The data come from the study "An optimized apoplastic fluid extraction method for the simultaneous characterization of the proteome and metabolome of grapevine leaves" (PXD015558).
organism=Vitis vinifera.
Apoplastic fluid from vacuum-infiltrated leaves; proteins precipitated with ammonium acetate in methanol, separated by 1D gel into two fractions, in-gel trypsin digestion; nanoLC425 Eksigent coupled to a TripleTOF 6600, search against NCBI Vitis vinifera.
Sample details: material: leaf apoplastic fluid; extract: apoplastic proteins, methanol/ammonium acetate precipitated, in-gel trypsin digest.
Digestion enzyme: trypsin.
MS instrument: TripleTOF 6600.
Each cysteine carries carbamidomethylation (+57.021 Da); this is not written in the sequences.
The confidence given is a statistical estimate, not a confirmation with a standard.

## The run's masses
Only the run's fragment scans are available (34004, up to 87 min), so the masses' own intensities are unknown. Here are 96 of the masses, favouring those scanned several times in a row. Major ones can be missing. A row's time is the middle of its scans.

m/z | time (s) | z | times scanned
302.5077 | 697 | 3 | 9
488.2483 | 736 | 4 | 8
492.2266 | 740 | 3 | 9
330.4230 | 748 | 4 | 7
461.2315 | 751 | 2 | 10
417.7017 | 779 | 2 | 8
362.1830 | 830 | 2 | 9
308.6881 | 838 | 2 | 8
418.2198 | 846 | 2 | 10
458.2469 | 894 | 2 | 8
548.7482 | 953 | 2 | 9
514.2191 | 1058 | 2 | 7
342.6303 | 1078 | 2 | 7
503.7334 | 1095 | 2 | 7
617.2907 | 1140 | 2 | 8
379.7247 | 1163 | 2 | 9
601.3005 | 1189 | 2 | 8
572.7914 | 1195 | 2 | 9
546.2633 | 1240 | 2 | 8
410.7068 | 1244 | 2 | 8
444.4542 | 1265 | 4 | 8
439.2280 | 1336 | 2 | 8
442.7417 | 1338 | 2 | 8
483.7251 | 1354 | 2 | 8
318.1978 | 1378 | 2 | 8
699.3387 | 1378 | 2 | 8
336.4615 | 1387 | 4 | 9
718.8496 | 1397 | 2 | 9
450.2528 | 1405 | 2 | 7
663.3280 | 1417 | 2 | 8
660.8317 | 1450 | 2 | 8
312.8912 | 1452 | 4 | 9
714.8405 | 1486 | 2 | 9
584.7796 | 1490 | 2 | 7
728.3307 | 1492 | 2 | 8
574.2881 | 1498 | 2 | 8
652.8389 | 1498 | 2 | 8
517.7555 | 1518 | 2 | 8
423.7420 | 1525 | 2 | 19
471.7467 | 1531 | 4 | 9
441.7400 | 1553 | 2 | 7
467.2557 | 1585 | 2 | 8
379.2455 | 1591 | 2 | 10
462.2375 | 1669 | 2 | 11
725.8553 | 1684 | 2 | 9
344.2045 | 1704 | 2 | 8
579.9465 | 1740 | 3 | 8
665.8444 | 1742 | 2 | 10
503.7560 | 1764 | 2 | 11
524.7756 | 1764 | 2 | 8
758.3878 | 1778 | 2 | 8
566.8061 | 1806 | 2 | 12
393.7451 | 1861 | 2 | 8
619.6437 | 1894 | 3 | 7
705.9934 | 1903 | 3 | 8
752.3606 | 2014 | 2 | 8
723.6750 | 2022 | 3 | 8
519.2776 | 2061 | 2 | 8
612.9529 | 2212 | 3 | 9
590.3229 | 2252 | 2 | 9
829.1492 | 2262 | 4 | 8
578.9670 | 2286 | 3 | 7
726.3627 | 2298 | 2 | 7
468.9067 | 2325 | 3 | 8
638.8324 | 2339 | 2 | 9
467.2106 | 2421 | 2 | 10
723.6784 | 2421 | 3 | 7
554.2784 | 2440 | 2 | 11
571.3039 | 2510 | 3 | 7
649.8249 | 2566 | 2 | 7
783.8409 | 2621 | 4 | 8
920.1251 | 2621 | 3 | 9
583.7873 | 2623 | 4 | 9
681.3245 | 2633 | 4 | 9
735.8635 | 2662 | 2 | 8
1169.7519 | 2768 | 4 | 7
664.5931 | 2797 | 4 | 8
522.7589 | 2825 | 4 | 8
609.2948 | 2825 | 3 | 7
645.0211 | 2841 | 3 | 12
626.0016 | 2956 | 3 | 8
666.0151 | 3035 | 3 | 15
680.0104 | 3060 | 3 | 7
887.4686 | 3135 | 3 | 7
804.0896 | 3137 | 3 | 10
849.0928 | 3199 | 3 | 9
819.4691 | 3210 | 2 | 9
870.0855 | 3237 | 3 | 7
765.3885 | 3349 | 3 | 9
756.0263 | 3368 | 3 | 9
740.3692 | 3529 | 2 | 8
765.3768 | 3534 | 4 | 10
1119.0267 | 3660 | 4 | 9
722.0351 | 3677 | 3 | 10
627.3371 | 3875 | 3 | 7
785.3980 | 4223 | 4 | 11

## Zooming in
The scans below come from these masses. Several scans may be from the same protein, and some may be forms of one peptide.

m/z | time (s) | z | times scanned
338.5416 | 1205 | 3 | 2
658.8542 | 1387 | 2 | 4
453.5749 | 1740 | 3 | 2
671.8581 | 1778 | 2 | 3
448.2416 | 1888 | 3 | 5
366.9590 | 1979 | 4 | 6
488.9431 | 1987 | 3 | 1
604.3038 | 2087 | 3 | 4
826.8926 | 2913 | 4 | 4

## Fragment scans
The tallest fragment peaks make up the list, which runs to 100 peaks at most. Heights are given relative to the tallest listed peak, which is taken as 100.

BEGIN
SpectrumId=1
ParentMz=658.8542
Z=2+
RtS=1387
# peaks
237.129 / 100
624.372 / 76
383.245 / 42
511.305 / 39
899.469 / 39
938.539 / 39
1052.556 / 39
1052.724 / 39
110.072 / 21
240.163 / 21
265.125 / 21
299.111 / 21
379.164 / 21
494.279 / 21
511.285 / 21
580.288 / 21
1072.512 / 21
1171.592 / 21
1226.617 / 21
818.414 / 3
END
Putative IDs: {"TYNSNLIQHVK": 0.99}
From: glucan endo-1,3-beta-D-glucosidase (GNS1_6, A0A438I669)
Annotated peaks: 383.245 -> y3, 511.305 -> y4, 624.372 -> y5, 938.539 -> y8, 1052.556 -> y9, 265.125 -> b2, 379.164 -> b3, 494.279 -> y4-NH3, 237.129 -> a2, 110.072 -> immonium H

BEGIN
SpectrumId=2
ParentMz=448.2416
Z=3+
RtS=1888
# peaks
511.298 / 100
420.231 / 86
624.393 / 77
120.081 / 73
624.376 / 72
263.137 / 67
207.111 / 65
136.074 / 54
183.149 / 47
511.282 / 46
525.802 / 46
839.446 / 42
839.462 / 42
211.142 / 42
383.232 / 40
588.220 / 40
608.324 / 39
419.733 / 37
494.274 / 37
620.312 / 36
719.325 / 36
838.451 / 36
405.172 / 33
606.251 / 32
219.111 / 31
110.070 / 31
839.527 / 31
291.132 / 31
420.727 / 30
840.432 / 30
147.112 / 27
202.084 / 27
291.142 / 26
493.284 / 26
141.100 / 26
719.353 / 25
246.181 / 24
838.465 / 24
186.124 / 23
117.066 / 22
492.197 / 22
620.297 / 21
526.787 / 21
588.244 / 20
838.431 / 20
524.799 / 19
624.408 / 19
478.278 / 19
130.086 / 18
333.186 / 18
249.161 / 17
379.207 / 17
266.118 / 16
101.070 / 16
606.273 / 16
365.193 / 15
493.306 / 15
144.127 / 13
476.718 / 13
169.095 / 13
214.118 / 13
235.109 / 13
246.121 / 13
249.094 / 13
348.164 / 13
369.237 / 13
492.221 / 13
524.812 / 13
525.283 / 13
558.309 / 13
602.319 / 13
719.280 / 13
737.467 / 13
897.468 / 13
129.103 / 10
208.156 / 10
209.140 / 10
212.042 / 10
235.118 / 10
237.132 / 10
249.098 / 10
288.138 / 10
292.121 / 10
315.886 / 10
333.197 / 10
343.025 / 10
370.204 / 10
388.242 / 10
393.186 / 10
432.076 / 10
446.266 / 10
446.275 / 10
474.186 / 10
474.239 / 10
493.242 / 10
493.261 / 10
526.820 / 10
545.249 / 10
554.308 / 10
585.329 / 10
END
Against scan 1, this peptide measures about 26.01 Da heavier. Shared peaks include scan 1's y4 and y5. Shifted by that mass: scan 1's b2 to 291.132, b3 to 405.172.
Putative IDs: {"(+26)-TYNSNLIQHVK": 0.85}
From: glucan endo-1,3-beta-D-glucosidase (GNS1_6, A0A438I669)
Annotated peaks: 147.112 -> y1, 246.181 -> y2, 383.232 -> y3, 511.298 -> y4, 624.376 -> y5, 737.467 -> y6, 369.237 -> y6 2+, 526.787 -> y9 2+, 608.324 -> y10 2+, 291.132 -> b2, 405.172 -> b3, 492.197 -> b4, 606.251 -> b5, 719.325 -> b6, 129.103 -> y1-H2O, 130.086 -> y1-NH3, 493.284 -> y4-H2O, 494.274 -> y4-NH3, 474.186 -> b4-H2O, 588.244 -> b5-H2O, 263.137 -> a2, 365.193 -> int(QHV), 379.207 -> int(IQH), 478.278 -> int(IQHV), 101.070 -> immonium Q, 110.070 -> immonium H, 136.074 -> immonium Y

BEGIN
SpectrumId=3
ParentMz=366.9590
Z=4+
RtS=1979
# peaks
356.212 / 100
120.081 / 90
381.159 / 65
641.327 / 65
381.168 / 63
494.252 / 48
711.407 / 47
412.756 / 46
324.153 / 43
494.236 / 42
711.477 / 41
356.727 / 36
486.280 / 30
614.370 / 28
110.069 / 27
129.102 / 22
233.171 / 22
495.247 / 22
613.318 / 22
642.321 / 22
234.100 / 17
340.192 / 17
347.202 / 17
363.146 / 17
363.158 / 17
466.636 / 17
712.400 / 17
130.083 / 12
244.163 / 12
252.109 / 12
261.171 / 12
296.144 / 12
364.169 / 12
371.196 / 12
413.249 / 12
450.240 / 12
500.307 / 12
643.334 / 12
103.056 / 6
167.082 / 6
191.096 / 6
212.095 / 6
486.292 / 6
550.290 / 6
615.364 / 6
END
Putative IDs: {"HWGLFLPNKQPK": 0.99}
From: glucan endo-1,3-beta-D-glucosidase (GNS1_6, A0A438I669)
Annotated peaks: 244.163 -> y2, 500.307 -> y4, 614.370 -> y5, 711.407 -> y6, 356.212 -> y6 2+, 412.756 -> y7 2+, 486.292 -> y8 2+, 324.153 -> b2, 381.168 -> b3, 494.252 -> b4, 641.327 -> b5, 129.102 -> y1-H2O, 130.083 -> y1-NH3, 363.158 -> b3-H2O, 296.144 -> a2, 613.318 -> a5, 110.069 -> immonium H, 120.081 -> immonium F, 495.247 -> b4 M+1, 615.364 -> y5 M+1, 642.321 -> b5 M+1, 643.334 -> b5 M+2, 712.400 -> y6 M+1

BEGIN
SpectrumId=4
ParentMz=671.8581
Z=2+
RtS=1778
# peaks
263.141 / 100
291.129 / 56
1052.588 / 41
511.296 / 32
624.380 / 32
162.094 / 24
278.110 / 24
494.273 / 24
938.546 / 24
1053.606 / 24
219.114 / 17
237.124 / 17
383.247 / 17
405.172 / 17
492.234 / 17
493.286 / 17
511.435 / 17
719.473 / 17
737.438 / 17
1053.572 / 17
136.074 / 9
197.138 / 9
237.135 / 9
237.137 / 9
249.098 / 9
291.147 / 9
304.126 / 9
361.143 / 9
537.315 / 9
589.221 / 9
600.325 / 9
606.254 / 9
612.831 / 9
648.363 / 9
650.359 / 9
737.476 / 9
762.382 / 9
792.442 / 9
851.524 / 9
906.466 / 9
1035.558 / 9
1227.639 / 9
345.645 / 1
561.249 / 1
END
Same neutral mass as scan 2, in a different charge state, but 2 min earlier. Recurring here: scan 2's b2, b3, b5, y4, y5 and y6.
Putative IDs: {"(+26)-TYNSNLIQHVK": 0.70}
From: glucan endo-1,3-beta-D-glucosidase (GNS1_6, A0A438I669), if the peptide is right
Annotated peaks: 383.247 -> y3, 511.296 -> y4, 624.380 -> y5, 737.476 -> y6, 851.524 -> y7, 938.546 -> y8, 1052.588 -> y9, 291.129 -> b2, 405.172 -> b3, 606.254 -> b5, 493.286 -> y4-H2O, 494.273 -> y4-NH3, 1035.558 -> y9-NH3, 589.221 -> b5-NH3, 263.141 -> a2, 237.135 -> int(HV), 278.110 -> int(YN), 136.074 -> immonium Y, 1053.606 -> y9 M+1

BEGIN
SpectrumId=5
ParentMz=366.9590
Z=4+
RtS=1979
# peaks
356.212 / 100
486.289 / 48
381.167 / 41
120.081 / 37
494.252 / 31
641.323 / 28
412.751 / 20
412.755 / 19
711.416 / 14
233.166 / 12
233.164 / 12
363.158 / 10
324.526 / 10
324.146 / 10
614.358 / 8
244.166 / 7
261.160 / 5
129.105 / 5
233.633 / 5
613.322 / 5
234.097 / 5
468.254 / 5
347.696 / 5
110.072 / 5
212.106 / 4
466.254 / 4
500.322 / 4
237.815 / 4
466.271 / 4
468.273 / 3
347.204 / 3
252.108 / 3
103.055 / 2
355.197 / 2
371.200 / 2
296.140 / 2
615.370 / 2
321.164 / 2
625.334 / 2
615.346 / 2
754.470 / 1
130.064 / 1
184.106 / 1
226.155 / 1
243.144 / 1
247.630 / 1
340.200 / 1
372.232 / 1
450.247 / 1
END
The same precursor as scan 3 and at about the same time. Recurring here: scan 3's b4, b5, y2, y5, y6, y6 2+, y7 2+ and y8 2+.
Putative IDs: {"HWGLFLPNKQPK": 0.99}
From: glucan endo-1,3-beta-D-glucosidase (GNS1_6, A0A438I669)
Annotated peaks: 244.166 -> y2, 500.322 -> y4, 614.358 -> y5, 711.416 -> y6, 356.212 -> y6 2+, 412.755 -> y7 2+, 486.289 -> y8 2+, 324.526 -> y8 3+, 324.146 -> b2, 381.167 -> b3, 494.252 -> b4, 247.630 -> b4 2+, 641.323 -> b5, 321.164 -> b5 2+, 129.105 -> y1-H2O, 226.155 -> y2-H2O, 355.197 -> y3-NH3, 347.696 -> y6-NH3 2+, 363.158 -> b3-H2O, 466.254 -> a4, 613.322 -> a5, 184.106 -> int(PN-CO), 212.106 -> int(PN), 233.166 -> int(LF-CO), 243.144 -> int(NK), 261.160 -> int(LF), 340.200 -> int(PNK), 371.200 -> int(NKQ), 468.254 -> int(PNKQ), 110.072 -> immonium H, 120.081 -> immonium F, 615.370 -> y5 M+1

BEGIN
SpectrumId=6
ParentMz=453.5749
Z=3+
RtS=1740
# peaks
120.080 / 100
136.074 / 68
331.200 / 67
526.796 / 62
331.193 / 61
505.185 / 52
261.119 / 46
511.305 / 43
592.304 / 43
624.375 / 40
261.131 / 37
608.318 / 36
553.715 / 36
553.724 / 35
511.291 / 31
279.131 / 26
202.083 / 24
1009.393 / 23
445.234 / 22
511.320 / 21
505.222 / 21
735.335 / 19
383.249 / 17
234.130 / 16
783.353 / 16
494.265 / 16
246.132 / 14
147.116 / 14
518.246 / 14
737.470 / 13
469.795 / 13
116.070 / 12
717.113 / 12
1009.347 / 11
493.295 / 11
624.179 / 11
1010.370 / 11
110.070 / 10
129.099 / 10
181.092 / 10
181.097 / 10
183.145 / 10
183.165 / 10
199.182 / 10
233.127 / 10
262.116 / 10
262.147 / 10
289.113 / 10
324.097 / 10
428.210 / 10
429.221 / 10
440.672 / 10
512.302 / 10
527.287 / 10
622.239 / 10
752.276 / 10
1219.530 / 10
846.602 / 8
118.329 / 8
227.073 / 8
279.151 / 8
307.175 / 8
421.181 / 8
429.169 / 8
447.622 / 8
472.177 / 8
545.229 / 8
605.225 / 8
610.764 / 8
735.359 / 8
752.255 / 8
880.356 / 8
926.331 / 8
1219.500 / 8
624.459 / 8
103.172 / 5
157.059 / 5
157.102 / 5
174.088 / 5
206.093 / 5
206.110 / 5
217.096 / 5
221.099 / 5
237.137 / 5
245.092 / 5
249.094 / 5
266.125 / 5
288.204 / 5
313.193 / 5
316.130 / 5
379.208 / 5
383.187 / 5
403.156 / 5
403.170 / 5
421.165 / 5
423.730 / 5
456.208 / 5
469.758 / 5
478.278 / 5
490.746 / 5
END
Against scan 1, this peptide measures about 42.01 Da heavier. The peaks in common include that scan's y3, y4 and y5. Moved by the same mass: scan 1's b3 to 421.165.
Putative IDs: {"(ac)-TYNSNLIQHVK": 0.85}
From: glucan endo-1,3-beta-D-glucosidase (GNS1_6, A0A438I669)
Annotated peaks: 147.116 -> y1, 383.249 -> y3, 511.305 -> y4, 624.375 -> y5, 737.470 -> y6, 469.758 -> y8 2+, 526.796 -> y9 2+, 608.318 -> y10 2+, 421.165 -> b3, 622.239 -> b5, 735.335 -> b6, 493.295 -> y4-H2O, 494.265 -> y4-NH3, 289.113 -> b2-H2O, 403.156 -> b3-H2O, 605.225 -> b5-NH3, 116.070 -> a1, 279.131 -> a2, 316.130 -> int(NSN), 379.208 -> int(IQH), 478.278 -> int(IQHV), 110.070 -> immonium H, 136.074 -> immonium Y, 512.302 -> y4 M+1

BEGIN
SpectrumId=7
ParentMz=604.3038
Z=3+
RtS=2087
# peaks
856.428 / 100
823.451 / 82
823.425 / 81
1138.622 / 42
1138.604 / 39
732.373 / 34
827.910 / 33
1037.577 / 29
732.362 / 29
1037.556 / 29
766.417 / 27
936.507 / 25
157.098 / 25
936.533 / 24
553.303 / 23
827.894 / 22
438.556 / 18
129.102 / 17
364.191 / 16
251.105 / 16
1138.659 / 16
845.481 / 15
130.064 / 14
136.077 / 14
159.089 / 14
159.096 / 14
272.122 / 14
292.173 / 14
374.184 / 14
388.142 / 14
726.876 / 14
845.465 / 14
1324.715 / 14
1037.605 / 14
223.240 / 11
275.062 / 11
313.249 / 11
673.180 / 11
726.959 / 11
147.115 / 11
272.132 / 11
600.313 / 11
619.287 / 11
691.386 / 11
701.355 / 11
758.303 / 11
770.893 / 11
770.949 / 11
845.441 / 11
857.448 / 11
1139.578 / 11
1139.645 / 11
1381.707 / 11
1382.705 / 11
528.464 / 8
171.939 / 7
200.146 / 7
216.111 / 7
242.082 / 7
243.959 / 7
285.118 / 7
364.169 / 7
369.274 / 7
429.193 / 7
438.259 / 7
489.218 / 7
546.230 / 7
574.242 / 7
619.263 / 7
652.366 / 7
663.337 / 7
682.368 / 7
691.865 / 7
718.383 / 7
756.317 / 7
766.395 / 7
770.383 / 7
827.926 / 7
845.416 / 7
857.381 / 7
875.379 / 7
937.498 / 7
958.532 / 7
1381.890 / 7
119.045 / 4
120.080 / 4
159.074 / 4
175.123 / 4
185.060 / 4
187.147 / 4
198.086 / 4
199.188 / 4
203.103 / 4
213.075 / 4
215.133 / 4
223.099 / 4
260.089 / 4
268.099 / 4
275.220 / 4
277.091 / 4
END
Putative IDs: {"VGDSAGWTTIGNVDYKK": 0.99}
From: Mavicyanin (MAVI_1, A0A438F6I8)
Annotated peaks: 147.115 -> y1, 438.259 -> y3, 553.303 -> y4, 652.366 -> y5, 766.417 -> y6, 823.425 -> y7, 936.507 -> y8, 1037.556 -> y9, 1138.604 -> y10, 1324.715 -> y11, 1381.707 -> y12, 691.386 -> y12 2+, 726.876 -> y13 2+, 770.383 -> y14 2+, 827.910 -> y15 2+, 856.428 -> y16 2+, 157.098 -> b2, 272.122 -> b3, 875.379 -> b9, 682.368 -> y12-H2O 2+, 718.383 -> y13-NH3 2+, 756.317 -> b8-H2O, 857.381 -> b9-H2O, 129.102 -> a2, 260.089 -> int(GDS), 136.077 -> immonium Y, 770.893 -> y14 2+ M+1, 937.498 -> y8 M+1, 1382.705 -> y12 M+1

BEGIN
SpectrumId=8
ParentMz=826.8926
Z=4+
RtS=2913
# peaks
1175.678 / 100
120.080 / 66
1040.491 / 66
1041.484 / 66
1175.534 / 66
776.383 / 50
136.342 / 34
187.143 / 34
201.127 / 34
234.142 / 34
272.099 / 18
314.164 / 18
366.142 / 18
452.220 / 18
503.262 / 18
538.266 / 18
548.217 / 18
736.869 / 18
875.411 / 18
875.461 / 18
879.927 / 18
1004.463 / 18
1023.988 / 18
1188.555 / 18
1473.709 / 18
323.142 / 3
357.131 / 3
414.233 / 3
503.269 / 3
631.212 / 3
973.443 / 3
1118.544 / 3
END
Putative IDs: {"TIEGHPYLEFASSDIGDPTVGNEVFTTHDR": 0.90}
From: Agglutinin domain-containing protein (VitviT2T_010049, A0ABY9C791)
Annotated peaks: 776.383 -> y6, 875.461 -> y7, 1004.463 -> y8, 1118.544 -> y9, 1175.534 -> y10, 736.869 -> y13 2+, 1023.988 -> y19 2+, 538.266 -> b5, 1040.491 -> b9, 1188.555 -> y22-H2O 2+, 187.143 -> a2, 201.127 -> int(TV), 503.262 -> int(PYLE), 120.080 -> immonium F, 1041.484 -> b9 M+1

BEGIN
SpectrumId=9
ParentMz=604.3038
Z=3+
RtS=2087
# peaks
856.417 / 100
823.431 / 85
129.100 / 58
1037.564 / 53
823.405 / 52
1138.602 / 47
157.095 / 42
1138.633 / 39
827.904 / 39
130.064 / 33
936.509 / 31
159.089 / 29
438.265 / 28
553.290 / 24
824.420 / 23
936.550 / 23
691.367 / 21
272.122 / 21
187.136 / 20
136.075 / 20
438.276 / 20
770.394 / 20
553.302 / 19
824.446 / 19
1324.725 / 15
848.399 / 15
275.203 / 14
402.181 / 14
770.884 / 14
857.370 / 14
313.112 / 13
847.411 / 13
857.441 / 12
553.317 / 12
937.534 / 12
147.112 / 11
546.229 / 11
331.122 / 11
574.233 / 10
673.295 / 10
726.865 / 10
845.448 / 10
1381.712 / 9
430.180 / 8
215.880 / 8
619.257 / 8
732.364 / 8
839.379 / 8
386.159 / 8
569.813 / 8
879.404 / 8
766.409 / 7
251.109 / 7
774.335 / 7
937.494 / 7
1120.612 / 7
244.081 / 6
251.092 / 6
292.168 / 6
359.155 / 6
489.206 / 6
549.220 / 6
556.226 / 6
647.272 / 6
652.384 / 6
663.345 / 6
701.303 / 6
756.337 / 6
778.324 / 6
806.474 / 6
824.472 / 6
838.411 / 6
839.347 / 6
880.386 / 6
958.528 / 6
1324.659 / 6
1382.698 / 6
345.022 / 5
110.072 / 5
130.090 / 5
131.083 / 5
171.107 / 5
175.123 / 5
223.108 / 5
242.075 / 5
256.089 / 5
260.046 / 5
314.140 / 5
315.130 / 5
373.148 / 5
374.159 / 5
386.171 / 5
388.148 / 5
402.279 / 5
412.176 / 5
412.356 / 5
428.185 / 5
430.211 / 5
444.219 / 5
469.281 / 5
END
Same precursor as scan 7 and at about the same time. The peaks in common include that scan's y8, y9, y10, y12, y13 2+, y14 2+, y15 2+ and y16 2+.
Putative IDs: {"VGDSAGWTTIGNVDYKK": 0.99}
From: Mavicyanin (MAVI_1, A0A438F6I8)
Annotated peaks: 147.112 -> y1, 275.203 -> y2, 438.276 -> y3, 553.302 -> y4, 652.384 -> y5, 766.409 -> y6, 823.431 -> y7, 936.509 -> y8, 1037.564 -> y9, 1138.602 -> y10, 569.813 -> y10 2+, 1324.659 -> y11, 1381.712 -> y12, 691.367 -> y12 2+, 726.865 -> y13 2+, 770.394 -> y14 2+, 827.904 -> y15 2+, 856.417 -> y16 2+, 157.095 -> b2, 272.122 -> b3, 359.155 -> b4, 430.180 -> b5, 673.295 -> b7, 774.335 -> b8, 130.090 -> y1-NH3, 1120.612 -> y10-H2O, 847.411 -> y16-H2O 2+, 412.176 -> b5-H2O, 756.337 -> b8-H2O, 857.370 -> b9-H2O, 129.100 -> a2, 292.168 -> int(YK), 331.122 -> int(GDSA), 386.171 -> int(GNVD), 402.181 -> int(SAGW), 136.075 -> immonium Y, 159.089 -> immonium W, 770.884 -> y14 2+ M+1, 824.446 -> y7 M+1, 1382.698 -> y12 M+1

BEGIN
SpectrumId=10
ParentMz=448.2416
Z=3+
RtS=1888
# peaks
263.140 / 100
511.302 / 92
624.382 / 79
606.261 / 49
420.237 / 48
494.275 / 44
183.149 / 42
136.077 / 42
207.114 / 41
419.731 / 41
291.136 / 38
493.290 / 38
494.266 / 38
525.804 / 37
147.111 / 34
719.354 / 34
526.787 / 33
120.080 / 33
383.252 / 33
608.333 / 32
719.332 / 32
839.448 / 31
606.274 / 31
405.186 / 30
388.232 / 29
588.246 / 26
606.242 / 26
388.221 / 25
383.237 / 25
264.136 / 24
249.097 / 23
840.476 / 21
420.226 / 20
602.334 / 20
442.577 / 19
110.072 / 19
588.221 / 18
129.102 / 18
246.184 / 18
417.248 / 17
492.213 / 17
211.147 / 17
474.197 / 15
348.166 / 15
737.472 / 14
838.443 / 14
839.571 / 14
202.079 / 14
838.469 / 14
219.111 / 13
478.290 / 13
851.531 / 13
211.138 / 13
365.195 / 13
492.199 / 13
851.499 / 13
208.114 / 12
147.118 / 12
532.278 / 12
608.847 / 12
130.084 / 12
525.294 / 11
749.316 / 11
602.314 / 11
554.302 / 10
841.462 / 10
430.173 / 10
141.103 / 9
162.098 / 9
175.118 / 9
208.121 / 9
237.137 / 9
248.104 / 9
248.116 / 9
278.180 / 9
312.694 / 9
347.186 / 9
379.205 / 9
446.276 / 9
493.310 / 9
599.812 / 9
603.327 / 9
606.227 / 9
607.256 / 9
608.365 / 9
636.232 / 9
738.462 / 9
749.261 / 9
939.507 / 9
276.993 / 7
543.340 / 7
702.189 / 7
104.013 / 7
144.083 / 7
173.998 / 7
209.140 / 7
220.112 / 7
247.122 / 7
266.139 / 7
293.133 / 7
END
The same precursor as scan 2 and at about the same time. The peaks in common include scan 2's y1, y2, y3, y4, y5, y6, y9 2+ and y10 2+.
Putative IDs: {"(+26)-TYNSNLIQHVK": 0.85}
From: glucan endo-1,3-beta-D-glucosidase (GNS1_6, A0A438I669)
Annotated peaks: 147.111 -> y1, 246.184 -> y2, 383.237 -> y3, 511.302 -> y4, 624.382 -> y5, 312.694 -> y5 2+, 737.472 -> y6, 851.499 -> y7, 526.787 -> y9 2+, 608.333 -> y10 2+, 291.136 -> b2, 405.186 -> b3, 492.213 -> b4, 606.261 -> b5, 719.332 -> b6, 129.102 -> y1-H2O, 130.084 -> y1-NH3, 493.290 -> y4-H2O, 494.275 -> y4-NH3, 599.812 -> y10-NH3 2+, 474.197 -> b4-H2O, 588.246 -> b5-H2O, 263.140 -> a2, 442.577 -> p-NH3 3+, 365.195 -> int(QHV), 379.205 -> int(IQH), 110.072 -> immonium H, 136.077 -> immonium Y, 607.256 -> b5 M+1

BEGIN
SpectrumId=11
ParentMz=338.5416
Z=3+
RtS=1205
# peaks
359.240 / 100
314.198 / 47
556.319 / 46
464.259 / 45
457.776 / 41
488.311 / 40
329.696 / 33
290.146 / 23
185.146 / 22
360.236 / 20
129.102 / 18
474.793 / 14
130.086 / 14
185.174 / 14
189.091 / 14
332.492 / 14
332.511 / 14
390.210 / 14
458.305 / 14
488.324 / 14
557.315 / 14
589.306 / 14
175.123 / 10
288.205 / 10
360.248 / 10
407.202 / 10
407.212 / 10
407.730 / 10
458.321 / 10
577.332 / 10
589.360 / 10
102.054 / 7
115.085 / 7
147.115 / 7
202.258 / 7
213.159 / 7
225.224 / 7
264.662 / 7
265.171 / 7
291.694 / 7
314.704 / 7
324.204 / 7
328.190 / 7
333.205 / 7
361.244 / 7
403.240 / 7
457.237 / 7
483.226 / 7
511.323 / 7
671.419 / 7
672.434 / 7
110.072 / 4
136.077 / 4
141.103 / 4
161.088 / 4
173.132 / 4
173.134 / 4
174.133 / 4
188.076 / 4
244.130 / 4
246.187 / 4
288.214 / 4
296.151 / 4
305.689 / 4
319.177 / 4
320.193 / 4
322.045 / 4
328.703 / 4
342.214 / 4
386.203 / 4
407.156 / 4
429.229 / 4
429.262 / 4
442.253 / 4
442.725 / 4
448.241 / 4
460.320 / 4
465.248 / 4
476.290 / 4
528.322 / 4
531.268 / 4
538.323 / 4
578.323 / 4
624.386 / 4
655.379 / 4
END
Putative IDs: {"VDKNVVALR": 0.90}
From: Agglutinin domain-containing protein (VitviT2T_010049, A0ABY9C791)
Annotated peaks: 175.123 -> y1, 288.205 -> y2, 359.240 -> y3, 458.305 -> y4, 671.419 -> y6, 457.776 -> y8 2+, 457.237 -> b4, 556.319 -> b5, 655.379 -> b6, 328.190 -> b6 2+, 342.214 -> y3-NH3, 319.177 -> b6-H2O 2+, 528.322 -> a5, 360.248 -> y3 M+1, 557.315 -> b5 M+1

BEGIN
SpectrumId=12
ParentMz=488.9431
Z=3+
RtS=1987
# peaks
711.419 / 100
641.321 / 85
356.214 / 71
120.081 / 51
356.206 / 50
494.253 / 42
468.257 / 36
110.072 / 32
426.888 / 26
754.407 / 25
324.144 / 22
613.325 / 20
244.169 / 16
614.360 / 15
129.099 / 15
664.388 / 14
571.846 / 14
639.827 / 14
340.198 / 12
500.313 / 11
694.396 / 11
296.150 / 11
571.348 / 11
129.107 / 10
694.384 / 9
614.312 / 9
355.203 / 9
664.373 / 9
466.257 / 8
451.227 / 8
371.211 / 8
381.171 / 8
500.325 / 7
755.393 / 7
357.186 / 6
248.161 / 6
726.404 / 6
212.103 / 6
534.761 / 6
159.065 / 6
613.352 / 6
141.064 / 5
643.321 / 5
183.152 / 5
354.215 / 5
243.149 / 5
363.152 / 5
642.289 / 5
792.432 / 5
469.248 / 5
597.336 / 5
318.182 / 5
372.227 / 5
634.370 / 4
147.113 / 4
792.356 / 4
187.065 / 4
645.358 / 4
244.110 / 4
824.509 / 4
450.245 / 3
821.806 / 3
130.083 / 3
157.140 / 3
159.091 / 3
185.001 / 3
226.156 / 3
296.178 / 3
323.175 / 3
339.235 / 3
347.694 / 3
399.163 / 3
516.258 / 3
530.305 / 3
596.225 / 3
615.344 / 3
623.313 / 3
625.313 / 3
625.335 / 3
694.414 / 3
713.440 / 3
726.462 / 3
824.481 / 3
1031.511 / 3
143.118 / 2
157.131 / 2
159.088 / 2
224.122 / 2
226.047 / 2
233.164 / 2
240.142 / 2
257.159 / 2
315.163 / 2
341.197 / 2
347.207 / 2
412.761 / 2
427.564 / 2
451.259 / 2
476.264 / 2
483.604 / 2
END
The same neutral mass as scan 3, in a different charge state and at about the same time. Recurring here: scan 3's b4, b5, y2, y4, y5, y6, y6 2+ and y7 2+.
Putative IDs: {"HWGLFLPNKQPK": 0.99}
From: glucan endo-1,3-beta-D-glucosidase (GNS1_6, A0A438I669)
Annotated peaks: 147.113 -> y1, 244.169 -> y2, 372.227 -> y3, 500.313 -> y4, 614.360 -> y5, 711.419 -> y6, 356.214 -> y6 2+, 824.509 -> y7, 412.761 -> y7 2+, 571.348 -> y10 2+, 664.373 -> y11 2+, 324.144 -> b2, 381.171 -> b3, 494.253 -> b4, 641.321 -> b5, 754.407 -> b6, 130.083 -> y1-NH3, 226.156 -> y2-H2O, 354.215 -> y3-H2O, 355.203 -> y3-NH3, 597.336 -> y5-NH3, 694.384 -> y6-NH3, 347.694 -> y6-NH3 2+, 363.152 -> b3-H2O, 623.313 -> b5-H2O, 296.150 -> a2, 466.257 -> a4, 613.325 -> a5, 726.404 -> a6, 212.103 -> int(PN), 243.149 -> int(NK), 244.110 -> int(WG), 257.159 -> int(KQ), 318.182 -> int(GLF), 340.198 -> int(PNK), 371.211 -> int(NKQ), 468.257 -> int(PNKQ), 110.072 -> immonium H, 120.081 -> immonium F, 159.091 -> immonium W, 341.197 -> int(PNK) M+1, 571.846 -> y10 2+ M+1

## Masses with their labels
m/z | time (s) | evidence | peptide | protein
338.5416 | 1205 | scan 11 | VDKNVVALR | Agglutinin domain-containing protein (A0ABY9C791)
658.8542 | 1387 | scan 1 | TYNSNLIQHVK | glucan endo-1,3-beta-D-glucosidase (A0A438I669)
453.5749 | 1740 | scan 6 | (ac)-TYNSNLIQHVK | glucan endo-1,3-beta-D-glucosidase (A0A438I669)
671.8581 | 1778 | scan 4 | (+26)-TYNSNLIQHVK (uncertain) | glucan endo-1,3-beta-D-glucosidase (A0A438I669), if the peptide is right
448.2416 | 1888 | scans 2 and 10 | (+26)-TYNSNLIQHVK | glucan endo-1,3-beta-D-glucosidase (A0A438I669)
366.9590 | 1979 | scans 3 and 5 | HWGLFLPNKQPK | glucan endo-1,3-beta-D-glucosidase (A0A438I669)
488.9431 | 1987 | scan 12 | HWGLFLPNKQPK | glucan endo-1,3-beta-D-glucosidase (A0A438I669)
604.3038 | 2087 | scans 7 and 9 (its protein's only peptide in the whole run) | VGDSAGWTTIGNVDYKK | Mavicyanin (A0A438F6I8) (rests on one peptide)
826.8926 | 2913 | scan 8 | TIEGHPYLEFASSDIGDPTVGNEVFTTHDR | Agglutinin domain-containing protein (A0ABY9C791)

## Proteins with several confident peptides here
- Scans 1, 2, 3, 5, 6, 10 and 12: 2 peptides of glucan endo-1,3-beta-D-glucosidase (GNS1_6, A0A438I669). These scans cover residues 287-297 and 328-339 of its 357 residues. Scan 4 may belong here too.
- Scans 8 and 11: 2 peptides of Agglutinin domain-containing protein (VitviT2T_010049, A0ABY9C791). These scans cover residues 177-206 and 247-255 of its 465 residues.